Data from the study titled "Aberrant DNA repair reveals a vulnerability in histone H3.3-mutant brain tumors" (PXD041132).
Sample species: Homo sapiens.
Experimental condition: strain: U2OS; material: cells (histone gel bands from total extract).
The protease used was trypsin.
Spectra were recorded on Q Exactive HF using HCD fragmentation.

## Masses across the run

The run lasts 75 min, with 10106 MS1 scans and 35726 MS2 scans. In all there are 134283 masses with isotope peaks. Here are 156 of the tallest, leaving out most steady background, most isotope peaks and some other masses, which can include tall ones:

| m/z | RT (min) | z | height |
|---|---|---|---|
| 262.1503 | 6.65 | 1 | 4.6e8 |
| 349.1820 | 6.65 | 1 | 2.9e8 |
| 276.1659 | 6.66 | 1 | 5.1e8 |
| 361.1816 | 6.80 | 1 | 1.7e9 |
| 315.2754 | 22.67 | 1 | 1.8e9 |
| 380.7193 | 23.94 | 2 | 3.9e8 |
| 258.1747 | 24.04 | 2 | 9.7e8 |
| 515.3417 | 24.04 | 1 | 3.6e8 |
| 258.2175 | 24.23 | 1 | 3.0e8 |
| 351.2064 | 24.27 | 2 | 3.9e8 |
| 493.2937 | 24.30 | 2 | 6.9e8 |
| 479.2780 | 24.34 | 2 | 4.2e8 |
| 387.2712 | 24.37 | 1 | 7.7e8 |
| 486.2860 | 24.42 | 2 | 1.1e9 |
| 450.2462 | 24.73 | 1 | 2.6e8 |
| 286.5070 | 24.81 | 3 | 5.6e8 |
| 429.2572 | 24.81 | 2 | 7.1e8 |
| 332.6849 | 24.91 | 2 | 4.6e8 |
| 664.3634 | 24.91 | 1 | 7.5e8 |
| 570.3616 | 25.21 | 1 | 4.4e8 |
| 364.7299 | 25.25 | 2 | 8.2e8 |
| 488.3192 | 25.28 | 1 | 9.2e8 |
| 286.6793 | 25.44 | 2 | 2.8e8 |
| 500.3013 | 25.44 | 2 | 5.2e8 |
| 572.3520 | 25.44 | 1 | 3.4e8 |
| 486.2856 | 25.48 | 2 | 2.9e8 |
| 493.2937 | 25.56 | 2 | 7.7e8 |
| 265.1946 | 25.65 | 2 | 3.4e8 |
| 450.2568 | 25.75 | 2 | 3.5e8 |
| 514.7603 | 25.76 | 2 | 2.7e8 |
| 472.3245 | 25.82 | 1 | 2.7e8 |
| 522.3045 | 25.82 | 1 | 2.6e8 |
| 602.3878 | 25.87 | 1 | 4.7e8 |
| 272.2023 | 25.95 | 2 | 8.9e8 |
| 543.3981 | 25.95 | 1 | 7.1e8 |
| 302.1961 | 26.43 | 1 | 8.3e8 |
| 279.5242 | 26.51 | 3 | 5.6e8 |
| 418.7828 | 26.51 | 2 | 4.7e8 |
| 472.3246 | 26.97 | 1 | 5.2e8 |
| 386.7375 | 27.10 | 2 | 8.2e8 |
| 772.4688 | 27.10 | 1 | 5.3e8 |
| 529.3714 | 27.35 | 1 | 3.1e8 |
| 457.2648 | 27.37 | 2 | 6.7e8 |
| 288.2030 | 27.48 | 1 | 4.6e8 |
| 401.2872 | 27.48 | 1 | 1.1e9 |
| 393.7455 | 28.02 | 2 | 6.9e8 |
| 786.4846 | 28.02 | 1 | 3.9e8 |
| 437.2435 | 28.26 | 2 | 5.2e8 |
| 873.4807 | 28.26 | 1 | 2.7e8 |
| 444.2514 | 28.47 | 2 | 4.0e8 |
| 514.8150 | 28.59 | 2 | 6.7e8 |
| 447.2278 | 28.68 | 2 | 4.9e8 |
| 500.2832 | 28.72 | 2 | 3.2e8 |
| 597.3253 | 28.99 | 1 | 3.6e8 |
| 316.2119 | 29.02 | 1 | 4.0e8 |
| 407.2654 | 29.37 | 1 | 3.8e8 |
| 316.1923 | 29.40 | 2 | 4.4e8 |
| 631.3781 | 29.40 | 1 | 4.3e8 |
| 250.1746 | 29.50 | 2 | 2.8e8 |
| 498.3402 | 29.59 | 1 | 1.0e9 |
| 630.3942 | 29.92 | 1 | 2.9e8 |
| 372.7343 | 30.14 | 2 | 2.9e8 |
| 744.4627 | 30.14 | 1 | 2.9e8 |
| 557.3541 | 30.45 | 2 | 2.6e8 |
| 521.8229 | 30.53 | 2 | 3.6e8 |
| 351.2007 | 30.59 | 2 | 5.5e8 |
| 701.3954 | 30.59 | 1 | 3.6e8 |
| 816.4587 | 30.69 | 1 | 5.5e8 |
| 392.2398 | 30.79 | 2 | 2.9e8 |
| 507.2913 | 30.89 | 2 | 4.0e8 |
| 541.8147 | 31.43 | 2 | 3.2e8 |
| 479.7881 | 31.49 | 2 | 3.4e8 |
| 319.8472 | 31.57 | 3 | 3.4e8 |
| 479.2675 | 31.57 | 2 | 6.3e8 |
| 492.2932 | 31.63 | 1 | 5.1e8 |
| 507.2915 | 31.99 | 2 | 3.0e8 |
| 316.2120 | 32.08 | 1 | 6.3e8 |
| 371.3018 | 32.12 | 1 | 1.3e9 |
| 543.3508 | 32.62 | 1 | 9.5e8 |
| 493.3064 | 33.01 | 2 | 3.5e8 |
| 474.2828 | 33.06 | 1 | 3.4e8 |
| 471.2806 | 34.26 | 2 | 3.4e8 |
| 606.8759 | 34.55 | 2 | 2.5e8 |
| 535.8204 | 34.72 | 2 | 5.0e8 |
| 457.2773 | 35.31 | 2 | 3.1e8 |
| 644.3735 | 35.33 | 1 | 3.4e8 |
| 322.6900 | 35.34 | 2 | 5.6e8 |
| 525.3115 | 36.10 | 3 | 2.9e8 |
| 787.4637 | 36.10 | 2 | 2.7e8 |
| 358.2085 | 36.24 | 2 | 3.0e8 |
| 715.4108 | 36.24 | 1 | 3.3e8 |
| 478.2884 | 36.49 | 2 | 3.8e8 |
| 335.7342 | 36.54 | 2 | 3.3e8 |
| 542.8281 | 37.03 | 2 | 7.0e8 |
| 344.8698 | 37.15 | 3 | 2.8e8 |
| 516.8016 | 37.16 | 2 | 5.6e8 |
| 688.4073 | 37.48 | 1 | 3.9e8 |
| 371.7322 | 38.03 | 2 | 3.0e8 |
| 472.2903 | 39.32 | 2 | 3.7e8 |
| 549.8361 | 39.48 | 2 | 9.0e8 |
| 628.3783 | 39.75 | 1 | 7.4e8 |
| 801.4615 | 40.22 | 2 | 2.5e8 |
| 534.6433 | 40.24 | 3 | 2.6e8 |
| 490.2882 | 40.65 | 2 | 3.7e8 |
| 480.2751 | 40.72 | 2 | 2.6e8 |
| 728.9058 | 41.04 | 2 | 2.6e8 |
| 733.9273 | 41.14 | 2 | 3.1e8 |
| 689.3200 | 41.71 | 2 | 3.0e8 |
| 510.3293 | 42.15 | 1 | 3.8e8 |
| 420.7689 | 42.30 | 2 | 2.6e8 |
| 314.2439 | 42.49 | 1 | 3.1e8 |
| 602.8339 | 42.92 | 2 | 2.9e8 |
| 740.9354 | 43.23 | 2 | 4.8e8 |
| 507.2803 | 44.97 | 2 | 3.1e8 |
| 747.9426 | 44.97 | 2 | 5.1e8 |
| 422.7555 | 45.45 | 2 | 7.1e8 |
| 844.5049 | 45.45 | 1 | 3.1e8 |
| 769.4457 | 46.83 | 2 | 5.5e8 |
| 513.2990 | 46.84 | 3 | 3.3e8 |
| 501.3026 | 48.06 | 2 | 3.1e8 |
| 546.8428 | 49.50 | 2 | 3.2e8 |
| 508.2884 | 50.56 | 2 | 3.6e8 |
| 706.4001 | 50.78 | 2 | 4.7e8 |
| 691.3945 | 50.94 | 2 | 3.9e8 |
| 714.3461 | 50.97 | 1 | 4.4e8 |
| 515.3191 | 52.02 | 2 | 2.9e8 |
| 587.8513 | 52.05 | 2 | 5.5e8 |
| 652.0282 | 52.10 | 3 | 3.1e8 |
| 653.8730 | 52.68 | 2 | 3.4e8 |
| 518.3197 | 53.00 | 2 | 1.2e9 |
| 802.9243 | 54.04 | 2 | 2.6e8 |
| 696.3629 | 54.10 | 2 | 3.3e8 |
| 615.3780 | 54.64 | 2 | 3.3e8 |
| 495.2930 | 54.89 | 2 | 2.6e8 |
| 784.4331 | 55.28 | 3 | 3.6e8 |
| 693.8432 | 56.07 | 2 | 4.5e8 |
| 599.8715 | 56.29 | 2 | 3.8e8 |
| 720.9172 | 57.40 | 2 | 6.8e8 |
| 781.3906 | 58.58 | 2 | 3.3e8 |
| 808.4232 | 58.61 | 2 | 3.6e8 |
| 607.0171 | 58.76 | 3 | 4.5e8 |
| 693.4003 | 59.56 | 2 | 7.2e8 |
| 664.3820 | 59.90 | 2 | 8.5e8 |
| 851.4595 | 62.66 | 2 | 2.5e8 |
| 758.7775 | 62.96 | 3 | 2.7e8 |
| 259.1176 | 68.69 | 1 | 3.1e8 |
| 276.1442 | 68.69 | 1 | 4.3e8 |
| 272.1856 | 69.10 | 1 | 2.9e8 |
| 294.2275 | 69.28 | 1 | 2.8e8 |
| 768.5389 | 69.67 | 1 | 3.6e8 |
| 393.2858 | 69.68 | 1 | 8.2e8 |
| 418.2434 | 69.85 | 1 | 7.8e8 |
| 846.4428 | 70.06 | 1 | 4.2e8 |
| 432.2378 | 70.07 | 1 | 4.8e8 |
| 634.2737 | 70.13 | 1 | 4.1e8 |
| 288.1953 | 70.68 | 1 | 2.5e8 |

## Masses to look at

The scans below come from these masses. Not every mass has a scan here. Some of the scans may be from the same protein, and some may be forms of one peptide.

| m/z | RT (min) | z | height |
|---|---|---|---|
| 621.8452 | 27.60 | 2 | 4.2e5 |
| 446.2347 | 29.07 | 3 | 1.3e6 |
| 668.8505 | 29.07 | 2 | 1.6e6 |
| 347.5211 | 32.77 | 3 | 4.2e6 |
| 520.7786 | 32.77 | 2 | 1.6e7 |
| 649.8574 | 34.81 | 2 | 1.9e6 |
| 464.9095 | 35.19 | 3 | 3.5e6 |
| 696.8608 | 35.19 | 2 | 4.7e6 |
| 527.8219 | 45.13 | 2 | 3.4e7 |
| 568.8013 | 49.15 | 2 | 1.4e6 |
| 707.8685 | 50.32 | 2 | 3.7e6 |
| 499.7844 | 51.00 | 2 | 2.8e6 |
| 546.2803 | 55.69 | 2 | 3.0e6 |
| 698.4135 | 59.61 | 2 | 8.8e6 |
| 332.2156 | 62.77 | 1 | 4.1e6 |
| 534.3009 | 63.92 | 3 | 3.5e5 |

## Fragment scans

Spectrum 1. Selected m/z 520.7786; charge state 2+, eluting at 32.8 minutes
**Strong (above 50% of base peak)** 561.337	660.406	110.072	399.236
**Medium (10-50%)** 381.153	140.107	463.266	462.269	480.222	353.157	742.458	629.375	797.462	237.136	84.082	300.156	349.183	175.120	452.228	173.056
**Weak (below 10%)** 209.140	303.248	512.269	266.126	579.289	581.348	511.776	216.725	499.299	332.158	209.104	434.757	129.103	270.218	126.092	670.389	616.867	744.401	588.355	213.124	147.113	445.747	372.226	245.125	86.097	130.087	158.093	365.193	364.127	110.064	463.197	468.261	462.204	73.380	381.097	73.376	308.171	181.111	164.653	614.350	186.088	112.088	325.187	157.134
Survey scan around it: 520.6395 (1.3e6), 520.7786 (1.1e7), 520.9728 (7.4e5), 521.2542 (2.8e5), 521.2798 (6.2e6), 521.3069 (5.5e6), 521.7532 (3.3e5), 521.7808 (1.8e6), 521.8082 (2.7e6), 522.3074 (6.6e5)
Candidate peptides: {"DGAHVVISSR": 0.99}
Identified fragments: imm(L/I) (86.097) | imm(H) (110.072) | imm(R-NH3) (112.088) | y1-NH3 (158.093) | b2 (173.056) | y1 (175.120) | AH-CO internal (181.111) | AH internal (209.104) | HV-CO internal (209.140) | HV internal (237.136) | y2-NH3 (245.125) | GAH internal (266.126) | AHV internal (308.171) | y3-NH3 (332.158) | y3 (349.183) | a4 (353.157) | GAHV internal (365.193) | b4 (381.153) | y7^2 (399.236) | y8^2 (434.757) | a5 (452.228) | y4 (462.269) | y9^2 (463.266) | b5 (480.222) | p-H2O^2 (511.776) | p-NH3^2 (512.269) | y5 (561.337) | b6 (579.289) | y6 (660.406) | y7 (797.462)

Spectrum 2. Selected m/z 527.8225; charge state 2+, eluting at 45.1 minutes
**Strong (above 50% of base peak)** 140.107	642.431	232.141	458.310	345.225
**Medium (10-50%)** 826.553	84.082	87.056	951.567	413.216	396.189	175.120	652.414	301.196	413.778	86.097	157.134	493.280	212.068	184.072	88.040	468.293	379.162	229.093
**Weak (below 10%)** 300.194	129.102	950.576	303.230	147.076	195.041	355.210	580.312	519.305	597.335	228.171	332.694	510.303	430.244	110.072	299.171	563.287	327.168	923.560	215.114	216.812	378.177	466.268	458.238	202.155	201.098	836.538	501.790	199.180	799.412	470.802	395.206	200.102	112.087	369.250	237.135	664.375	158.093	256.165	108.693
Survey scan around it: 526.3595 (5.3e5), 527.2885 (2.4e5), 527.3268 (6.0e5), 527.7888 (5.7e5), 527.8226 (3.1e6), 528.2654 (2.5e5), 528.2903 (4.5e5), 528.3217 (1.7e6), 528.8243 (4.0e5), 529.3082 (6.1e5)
Candidate peptides: {"NNK[+56.0262]K[+56.0262]LLGR": 0.90}
Identified fragments: imm(L/I) (86.097) | a1 (87.056) | imm(R-NH3) (112.087) | y1-NH3 (158.093) | y1 (175.120) | a2 (201.098) | b2-NH3 (212.068) | y2-NH3 (215.114) | b2 (229.093) | y2 (232.141) | b4^2 (299.171) | y3 (345.225) | K[+56.0262]K[+56.0262] internal (369.250) | b3-H2O (395.206) | b3-NH3 (396.189) | b3 (413.216) | y6^2 (413.778) | y4 (458.310) | y7^2 (470.802) | p-NH3^2 (519.305) | b4-NH3 (580.312) | b4 (597.335) | y5 (642.431) | y6 (826.553)

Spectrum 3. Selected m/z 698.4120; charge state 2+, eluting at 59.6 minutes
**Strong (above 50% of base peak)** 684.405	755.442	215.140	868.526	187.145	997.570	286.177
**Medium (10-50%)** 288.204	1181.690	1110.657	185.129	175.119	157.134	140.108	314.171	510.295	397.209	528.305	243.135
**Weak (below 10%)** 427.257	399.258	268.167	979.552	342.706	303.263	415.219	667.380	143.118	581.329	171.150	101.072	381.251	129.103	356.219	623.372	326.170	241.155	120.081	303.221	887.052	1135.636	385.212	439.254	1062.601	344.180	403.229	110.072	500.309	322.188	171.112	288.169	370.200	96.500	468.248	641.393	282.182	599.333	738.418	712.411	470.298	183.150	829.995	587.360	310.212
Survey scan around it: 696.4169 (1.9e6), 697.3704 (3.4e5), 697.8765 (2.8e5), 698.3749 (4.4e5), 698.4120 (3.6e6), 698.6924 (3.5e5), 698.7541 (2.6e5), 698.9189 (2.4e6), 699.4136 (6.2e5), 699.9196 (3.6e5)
Candidate peptides: {"TLALELAPK[+56.0262]DIR": 0.90}
Identified fragments: LA-CO internal (157.134) | y1 (175.119) | LA internal (185.129) | a2 (187.145) | b2 (215.140) | LE internal (243.135) | b3-H2O (268.167) | PK[+56.0262] internal (282.182) | b3 (286.177) | y2 (288.204) | ALE internal (314.171) | LEL internal (356.219) | b4-H2O (381.251) | PK[+56.0262]D internal (397.209) | b4 (399.258) | y3 (403.229) | LALE internal (427.257) | APK[+56.0262]D internal (468.248) | a5 (500.309) | b5-H2O (510.295) | b5 (528.305) | b6-H2O (623.372) | b6 (641.393) | y5-NH3 (667.380) | y5 (684.405) | y6-NH3 (738.418) | y6 (755.442) | y7 (868.526) | y8-H2O (979.552) | y8 (997.570) | y9 (1110.657) | y10 (1181.690)

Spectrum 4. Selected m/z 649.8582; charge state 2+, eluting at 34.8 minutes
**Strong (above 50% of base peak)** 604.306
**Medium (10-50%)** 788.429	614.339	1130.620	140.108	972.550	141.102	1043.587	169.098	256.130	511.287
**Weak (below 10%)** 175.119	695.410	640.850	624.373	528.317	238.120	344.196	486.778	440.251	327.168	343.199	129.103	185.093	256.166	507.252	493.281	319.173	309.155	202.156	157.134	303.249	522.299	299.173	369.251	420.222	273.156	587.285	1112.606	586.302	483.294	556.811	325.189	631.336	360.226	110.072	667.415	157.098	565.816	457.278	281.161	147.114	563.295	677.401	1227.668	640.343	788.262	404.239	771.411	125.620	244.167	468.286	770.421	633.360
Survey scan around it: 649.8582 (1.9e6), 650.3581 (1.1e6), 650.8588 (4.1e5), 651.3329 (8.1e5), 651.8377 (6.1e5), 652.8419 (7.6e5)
Candidate peptides: {"APSAK[+56.0262]K[+56.0262]PSTGSR": 0.90}
Identified fragments: a2 (141.102) | PS-CO internal (157.098) | b2 (169.098) | y1 (175.119) | PS internal (185.093) | b3-H2O (238.120) | b3 (256.130) | AK[+56.0262] internal (256.166) | a4 (299.173) | b4-H2O (309.155) | y3 (319.173) | SAK[+56.0262]-H2O internal (325.189) | b4 (327.168) | SAK[+56.0262] internal (343.199) | K[+56.0262]K[+56.0262] internal (369.251) | y4 (420.222) | b8^2 (440.251) | a5 (483.294) | y8^2 (486.778) | b5-H2O (493.281) | y5 (507.252) | b5 (511.287) | y9^2 (522.299) | y10-H2O^2 (556.811) | y10^2 (565.816) | y6-H2O (586.302) | y6-NH3 (587.285) | y6 (604.306) | y11^2 (614.339) | PSAK[+56.0262]K[+56.0262] internal (624.373) | p-H2O^2 (640.850) | a6 (667.415) | b6-H2O (677.401) | b6 (695.410) | y7-H2O (770.421) | y7 (788.429) | y8 (972.550) | y9 (1043.587) | y10-H2O (1112.606) | y10 (1130.620) | y11 (1227.668)

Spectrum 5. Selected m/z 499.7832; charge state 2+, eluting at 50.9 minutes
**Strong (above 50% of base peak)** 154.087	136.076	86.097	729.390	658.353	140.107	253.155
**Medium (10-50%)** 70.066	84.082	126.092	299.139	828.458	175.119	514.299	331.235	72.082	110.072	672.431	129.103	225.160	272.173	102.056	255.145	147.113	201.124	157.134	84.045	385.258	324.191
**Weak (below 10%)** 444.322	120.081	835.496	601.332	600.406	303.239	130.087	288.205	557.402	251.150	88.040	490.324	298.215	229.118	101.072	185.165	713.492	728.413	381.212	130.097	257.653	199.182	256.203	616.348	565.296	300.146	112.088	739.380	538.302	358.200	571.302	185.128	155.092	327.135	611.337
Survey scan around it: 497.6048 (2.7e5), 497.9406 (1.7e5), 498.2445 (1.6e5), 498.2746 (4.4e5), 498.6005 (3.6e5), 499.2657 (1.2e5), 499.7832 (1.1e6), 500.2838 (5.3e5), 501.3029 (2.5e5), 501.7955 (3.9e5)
Candidate peptides: {"YYDILK[+56.0262]K": 0.75}
Identified fragments: imm(K-NH3) (84.082) | imm(L/I) (86.097) | imm(D) (88.040) | y1-H2O (129.103) | y1-NH3 (130.087) | imm(Y) (136.076) | y1 (147.113) | a2 (299.139) | b2 (327.135) | y2 (331.235) | y3 (444.322) | y4 (557.402) | y5 (672.431) | y6 (835.496)

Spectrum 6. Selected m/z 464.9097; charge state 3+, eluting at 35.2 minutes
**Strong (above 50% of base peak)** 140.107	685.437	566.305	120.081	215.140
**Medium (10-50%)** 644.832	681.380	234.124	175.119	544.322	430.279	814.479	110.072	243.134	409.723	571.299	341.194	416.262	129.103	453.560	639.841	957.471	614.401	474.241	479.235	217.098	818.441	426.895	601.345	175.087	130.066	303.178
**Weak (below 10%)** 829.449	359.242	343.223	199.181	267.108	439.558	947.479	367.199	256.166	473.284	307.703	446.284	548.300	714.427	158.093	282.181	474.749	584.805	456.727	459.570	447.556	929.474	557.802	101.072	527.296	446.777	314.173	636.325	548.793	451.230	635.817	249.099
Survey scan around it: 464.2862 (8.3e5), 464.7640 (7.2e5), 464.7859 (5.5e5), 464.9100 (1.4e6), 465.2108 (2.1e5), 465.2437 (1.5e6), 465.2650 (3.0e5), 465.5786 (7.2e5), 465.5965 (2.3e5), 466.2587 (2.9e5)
Candidate peptides: {"NFK[+56.0262]EHHQLQR": 0.90}
Identified fragments: imm(Q) (101.072) | imm(H) (110.072) | imm(F) (120.081) | y1-NH3 (158.093) | y1 (175.119) | a2 (234.124) | y2 (303.178) | y5^2 (341.194) | y6^2 (409.723) | y3 (416.262) | y9^3 (426.895) | K[+56.0262]EH internal (451.230) | y7^2 (474.241) | y4-NH3 (527.296) | y4 (544.322) | y8^2 (566.305) | y9^2 (639.841) | y5 (681.380) | y6 (818.441) | y7-H2O (929.474) | y7 (947.479)

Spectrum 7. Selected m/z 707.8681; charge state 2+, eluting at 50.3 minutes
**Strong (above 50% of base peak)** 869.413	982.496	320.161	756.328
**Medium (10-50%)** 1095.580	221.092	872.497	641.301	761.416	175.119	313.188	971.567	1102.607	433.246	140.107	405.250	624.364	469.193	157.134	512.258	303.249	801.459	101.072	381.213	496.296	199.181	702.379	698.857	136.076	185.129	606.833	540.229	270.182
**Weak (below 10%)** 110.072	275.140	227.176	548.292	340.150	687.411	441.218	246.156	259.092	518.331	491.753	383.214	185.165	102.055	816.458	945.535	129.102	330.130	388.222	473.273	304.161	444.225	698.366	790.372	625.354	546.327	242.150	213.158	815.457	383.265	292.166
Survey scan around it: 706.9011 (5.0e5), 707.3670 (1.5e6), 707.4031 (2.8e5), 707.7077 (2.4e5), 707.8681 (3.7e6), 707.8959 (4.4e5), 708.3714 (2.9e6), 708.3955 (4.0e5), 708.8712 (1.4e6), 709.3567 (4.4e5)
Candidate peptides: {"YGVIILDEAHER": 0.99}
Identified fragments: imm(E) (102.055) | imm(H) (110.072) | imm(Y) (136.076) | y1 (175.119) | VI-CO internal (185.165) | II-CO internal (199.181) | VI internal (213.158) | b2 (221.092) | II internal (227.176) | GVI internal (270.182) | a3 (292.166) | y2 (304.161) | b3 (320.161) | GVII internal (383.265) | a4 (405.250) | b4 (433.246) | y3 (441.218) | y8^2 (491.753) | y4 (512.258) | a5 (518.331) | b5 (546.327) | y9^2 (548.292) | y5 (641.301) | y6 (756.328) | y7 (869.413) | y8 (982.496) | y9 (1095.580)

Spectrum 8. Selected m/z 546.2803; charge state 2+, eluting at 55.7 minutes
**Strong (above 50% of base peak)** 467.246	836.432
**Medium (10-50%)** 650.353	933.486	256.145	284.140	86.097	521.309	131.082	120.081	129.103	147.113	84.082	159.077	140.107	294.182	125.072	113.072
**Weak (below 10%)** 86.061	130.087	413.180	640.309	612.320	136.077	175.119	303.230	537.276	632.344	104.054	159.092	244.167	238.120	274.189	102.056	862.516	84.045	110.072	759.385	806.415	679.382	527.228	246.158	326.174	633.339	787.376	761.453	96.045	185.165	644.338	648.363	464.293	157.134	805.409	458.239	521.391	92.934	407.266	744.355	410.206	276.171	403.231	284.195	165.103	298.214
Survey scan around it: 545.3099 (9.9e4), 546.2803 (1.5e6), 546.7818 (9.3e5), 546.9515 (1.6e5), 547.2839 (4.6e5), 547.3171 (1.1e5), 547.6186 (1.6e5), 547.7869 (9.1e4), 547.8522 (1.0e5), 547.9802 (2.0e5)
Candidate peptides: {"GTPWEGGLFK": 0.99}
Identified fragments: imm(E-H2O) (84.045) | imm(K-NH3) (84.082) | imm(L/I) (86.097) | imm(E) (102.056) | imm(F) (120.081) | y1-H2O (129.103) | y1-NH3 (130.087) | a2 (131.082) | y1 (147.113) | b2 (159.077) | imm(W) (159.092) | b3-H2O (238.120) | PW-CO internal (256.145) | y2-H2O (276.171) | PW internal (284.140) | y2 (294.182) | y3 (407.266) | y7-NH3^2 (410.206) | PWE internal (413.180) | y8-H2O^2 (458.239) | y4 (464.293) | y8^2 (467.246) | y5 (521.309) | PWEGG internal (527.228) | p-H2O^2 (537.276) | y6-H2O (632.344) | PWEGGL internal (640.309) | y6 (650.353) | y7 (836.432) | y8 (933.486)

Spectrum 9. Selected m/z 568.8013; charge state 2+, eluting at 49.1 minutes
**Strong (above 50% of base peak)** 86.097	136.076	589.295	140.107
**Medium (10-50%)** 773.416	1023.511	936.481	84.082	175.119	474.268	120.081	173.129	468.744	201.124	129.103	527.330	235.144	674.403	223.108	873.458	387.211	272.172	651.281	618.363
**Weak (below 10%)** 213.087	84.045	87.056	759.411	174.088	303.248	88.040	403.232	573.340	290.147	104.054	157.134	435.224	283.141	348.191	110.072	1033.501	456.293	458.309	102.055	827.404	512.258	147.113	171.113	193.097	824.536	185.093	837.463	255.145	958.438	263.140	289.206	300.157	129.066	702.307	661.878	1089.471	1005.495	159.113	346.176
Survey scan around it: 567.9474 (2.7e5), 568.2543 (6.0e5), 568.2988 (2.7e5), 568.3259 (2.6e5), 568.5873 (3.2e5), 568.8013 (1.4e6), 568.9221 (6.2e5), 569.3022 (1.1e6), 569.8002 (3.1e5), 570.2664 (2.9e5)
Candidate peptides: {"ISYK[+56.0262]DALDR": 0.90}
Identified fragments: imm(L/I) (86.097) | imm(D) (88.040) | imm(Y) (136.076) | a2 (173.129) | y1 (175.119) | b2 (201.124) | y2 (290.147) | K[+56.0262]D internal (300.157) | b3-H2O (346.176) | YK[+56.0262] internal (348.191) | y6^2 (387.211) | y3 (403.232) | SYK[+56.0262] internal (435.224) | y7^2 (468.744) | y4 (474.268) | y8^2 (512.258) | y5 (589.295) | y6 (773.416) | y7 (936.481) | y8-H2O (1005.495) | y8 (1023.511)

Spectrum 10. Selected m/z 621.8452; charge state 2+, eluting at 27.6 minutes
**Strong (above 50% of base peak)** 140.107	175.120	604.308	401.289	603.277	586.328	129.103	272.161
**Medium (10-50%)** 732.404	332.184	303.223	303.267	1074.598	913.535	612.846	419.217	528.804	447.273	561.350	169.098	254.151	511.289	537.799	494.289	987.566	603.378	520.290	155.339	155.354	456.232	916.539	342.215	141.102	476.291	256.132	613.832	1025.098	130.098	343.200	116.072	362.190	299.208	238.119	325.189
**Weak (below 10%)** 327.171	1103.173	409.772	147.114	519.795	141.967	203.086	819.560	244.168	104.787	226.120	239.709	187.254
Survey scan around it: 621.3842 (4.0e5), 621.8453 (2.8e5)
Against scan 4, this peptide measures about 56.03 Da lighter. Recurring here: that scan's b2, b3, b4, b5, y1 and y6. Shifted by that mass, divided by the ion's charge: scan 4's y7 to 732.404, y8 to 916.539, y9 to 987.566, y9^2 to 494.289, y10 to 1074.598.
Candidate peptides: {"APSAK[+56.0262]KPSTGSR": 0.90}
Identified fragments: a2 (141.102) | b2 (169.098) | y1 (175.120) | b3-H2O (238.119) | b3 (256.132) | SAK[+56.0262]-H2O internal (325.189) | b4 (327.171) | SAK[+56.0262] internal (343.200) | y9^2 (494.289) | b5 (511.289) | y10-H2O^2 (528.804) | y10^2 (537.799) | y11^2 (586.328) | y6 (604.308) | p-H2O^2 (612.846) | y7 (732.404) | y8 (916.539) | y9 (987.566) | y10 (1074.598)

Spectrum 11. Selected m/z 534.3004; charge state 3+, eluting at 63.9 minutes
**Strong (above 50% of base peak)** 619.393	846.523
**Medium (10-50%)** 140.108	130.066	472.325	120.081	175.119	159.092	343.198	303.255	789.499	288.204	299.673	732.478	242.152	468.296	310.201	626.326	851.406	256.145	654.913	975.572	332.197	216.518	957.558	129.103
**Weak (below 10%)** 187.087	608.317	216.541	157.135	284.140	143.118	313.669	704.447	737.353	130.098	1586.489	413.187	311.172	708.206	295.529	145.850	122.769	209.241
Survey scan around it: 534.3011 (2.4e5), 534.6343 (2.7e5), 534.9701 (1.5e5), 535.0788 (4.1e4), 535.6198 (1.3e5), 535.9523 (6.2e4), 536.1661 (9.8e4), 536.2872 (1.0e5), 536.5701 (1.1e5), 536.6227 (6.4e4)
Candidate peptides: {"[+56.0262]-KGTPWEGGLFK[+56.0262]LR": 0.45, "K[+56.0262]GTPWEGGLFK[+56.0262]LR": 0.45}
The peaks do not settle the modification site.
Identified fragments, taking the likeliest candidate: imm(F) (120.081) | a1 (157.135) | imm(W) (159.092) | y1 (175.119) | b2 (242.152) | PW-CO internal (256.145) | PW internal (284.140) | y2 (288.204) | y4^2 (310.201) | b5^2 (313.669) | FK[+56.0262] internal (332.197) | b3 (343.198) | y3 (472.325) | b5-H2O (608.317) | y4 (619.393) | b5 (626.326) | y5 (732.478) | y6 (789.499) | y7 (846.523) | b8-H2O (851.406) | y8-H2O (957.558) | y8 (975.572)

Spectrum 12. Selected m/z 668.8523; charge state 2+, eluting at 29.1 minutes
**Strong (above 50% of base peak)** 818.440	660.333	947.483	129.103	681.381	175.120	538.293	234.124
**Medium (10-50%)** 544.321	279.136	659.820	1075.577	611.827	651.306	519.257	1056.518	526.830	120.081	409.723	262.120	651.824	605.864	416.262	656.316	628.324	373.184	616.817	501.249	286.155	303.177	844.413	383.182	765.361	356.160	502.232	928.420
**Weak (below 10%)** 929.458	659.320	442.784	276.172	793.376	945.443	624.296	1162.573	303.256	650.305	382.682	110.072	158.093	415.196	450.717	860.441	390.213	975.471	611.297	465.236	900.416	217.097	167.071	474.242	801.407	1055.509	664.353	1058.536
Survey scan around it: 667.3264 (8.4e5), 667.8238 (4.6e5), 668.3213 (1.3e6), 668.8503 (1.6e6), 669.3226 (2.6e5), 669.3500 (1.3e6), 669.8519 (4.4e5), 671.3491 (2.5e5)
Compared with scan 6, this peptide measures about 56.02 Da lighter. Shared peaks include scan 6's y2, y3, y4, y5, y6, y6^2, y7 and y7^2. Shifted by that mass, divided by the ion's charge: that scan's y8^2 to 538.293, y9^2 to 611.827.
Candidate peptides: {"NFKEHHQLQR": 0.90}
Identified fragments: imm(H) (110.072) | imm(F) (120.081) | y1-NH3 (158.093) | y1 (175.120) | a2 (234.124) | b2 (262.120) | FK internal (276.172) | y2-NH3 (286.155) | y2 (303.177) | b3-NH3 (373.184) | b3 (390.213) | y6^2 (409.723) | y3 (416.262) | y7-H2O^2 (465.236) | y7^2 (474.242) | b4-H2O (501.249) | b4-NH3 (502.232) | b4 (519.257) | y8^2 (538.293) | y4 (544.321) | y9^2 (611.827) | a5 (628.324) | b5 (656.316) | p-NH3^2 (660.333) | y5-NH3 (664.353) | y5 (681.381) | b6 (793.376) | y6-NH3 (801.407) | y6 (818.440) | y7 (947.483) | y8 (1075.577) | b9 (1162.573)

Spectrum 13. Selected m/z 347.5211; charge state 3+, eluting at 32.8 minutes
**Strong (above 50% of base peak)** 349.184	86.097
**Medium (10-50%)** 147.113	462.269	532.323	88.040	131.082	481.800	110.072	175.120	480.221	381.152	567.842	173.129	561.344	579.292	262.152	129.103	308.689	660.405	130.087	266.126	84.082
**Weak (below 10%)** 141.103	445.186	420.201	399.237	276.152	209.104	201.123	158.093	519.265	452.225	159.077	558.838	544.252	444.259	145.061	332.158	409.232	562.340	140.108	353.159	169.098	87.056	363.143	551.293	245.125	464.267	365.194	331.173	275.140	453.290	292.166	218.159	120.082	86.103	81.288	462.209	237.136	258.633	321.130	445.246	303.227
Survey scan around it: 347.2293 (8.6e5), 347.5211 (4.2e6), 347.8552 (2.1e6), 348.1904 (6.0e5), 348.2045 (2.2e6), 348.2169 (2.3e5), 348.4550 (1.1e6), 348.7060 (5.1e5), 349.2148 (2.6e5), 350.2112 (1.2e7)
The same neutral mass as scan 1, in a different charge state and at about the same time. Shared peaks include that scan's b4, b5, b6, y1, y3, y4, y6 and y7^2.
Candidate peptides: {"DGAHVVISSR": 0.99}
Identified fragments: imm(L/I) (86.097) | a1 (88.040) | imm(H) (110.072) | a2 (145.061) | y1-NH3 (158.093) | IS-CO internal (173.129) | y1 (175.120) | IS internal (201.123) | AH internal (209.104) | HV internal (237.136) | y2-NH3 (245.125) | y2 (262.152) | GAH internal (266.126) | y3-H2O (331.173) | y3-NH3 (332.158) | y3 (349.184) | a4 (353.159) | b4-H2O (363.143) | GAHV internal (365.194) | b4 (381.152) | y7^2 (399.237) | y4-H2O (444.259) | y4-NH3 (445.246) | a5 (452.225) | b5-H2O (462.209) | y4 (462.269) | b5 (480.221) | a6 (551.293) | b6 (579.292) | y6 (660.405)

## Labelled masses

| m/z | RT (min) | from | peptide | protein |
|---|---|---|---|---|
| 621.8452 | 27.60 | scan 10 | APSAK[+56.0262]KPSTGSR | NCAPD2 |
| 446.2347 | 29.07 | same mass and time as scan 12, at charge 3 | NFKEHHQLQR | DHRS2 |
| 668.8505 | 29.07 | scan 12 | NFKEHHQLQR | DHRS2 |
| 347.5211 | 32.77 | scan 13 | DGAHVVISSR | DHRS2 |
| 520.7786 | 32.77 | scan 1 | DGAHVVISSR | DHRS2 |
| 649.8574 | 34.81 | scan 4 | APSAK[+56.0262]K[+56.0262]PSTGSR | NCAPD2 |
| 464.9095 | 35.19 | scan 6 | NFK[+56.0262]EHHQLQR | DHRS2 |
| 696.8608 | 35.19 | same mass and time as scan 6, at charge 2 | NFK[+56.0262]EHHQLQR | DHRS2 |
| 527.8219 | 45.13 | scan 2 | NNK[+56.0262]K[+56.0262]LLGR | SNRPD2 |
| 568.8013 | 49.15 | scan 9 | ISYK[+56.0262]DALDR | PLEC |
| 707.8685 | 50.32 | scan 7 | YGVIILDEAHER | DHX15 |
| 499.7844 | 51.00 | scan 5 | YYDILK[+56.0262]K (uncertain) | DHX15 (or a close relative), if the peptide is right |
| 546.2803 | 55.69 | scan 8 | GTPWEGGLFK | UBE2I |
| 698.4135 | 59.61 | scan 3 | TLALELAPK[+56.0262]DIR | DHRS2 |
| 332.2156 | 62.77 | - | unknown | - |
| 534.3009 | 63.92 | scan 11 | [+56.0262]-KGTPWEGGLFK[+56.0262]LR (site uncertain) | UBE2I |

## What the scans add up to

- Scans 1, 3, 6, 12 and 13: 3 peptides of Dehydrogenase/reductase SDR family member 2, mitochondrial (DHRS2, Q13268). These scans cover residues 59-68, 198-209 and 235-244 of its 280 residues.
- Scans 8 and 11: 2 peptides of SUMO-conjugating enzyme UBC9 (UBE2I, P63279). These scans cover residues 49-61 of its 158 residues.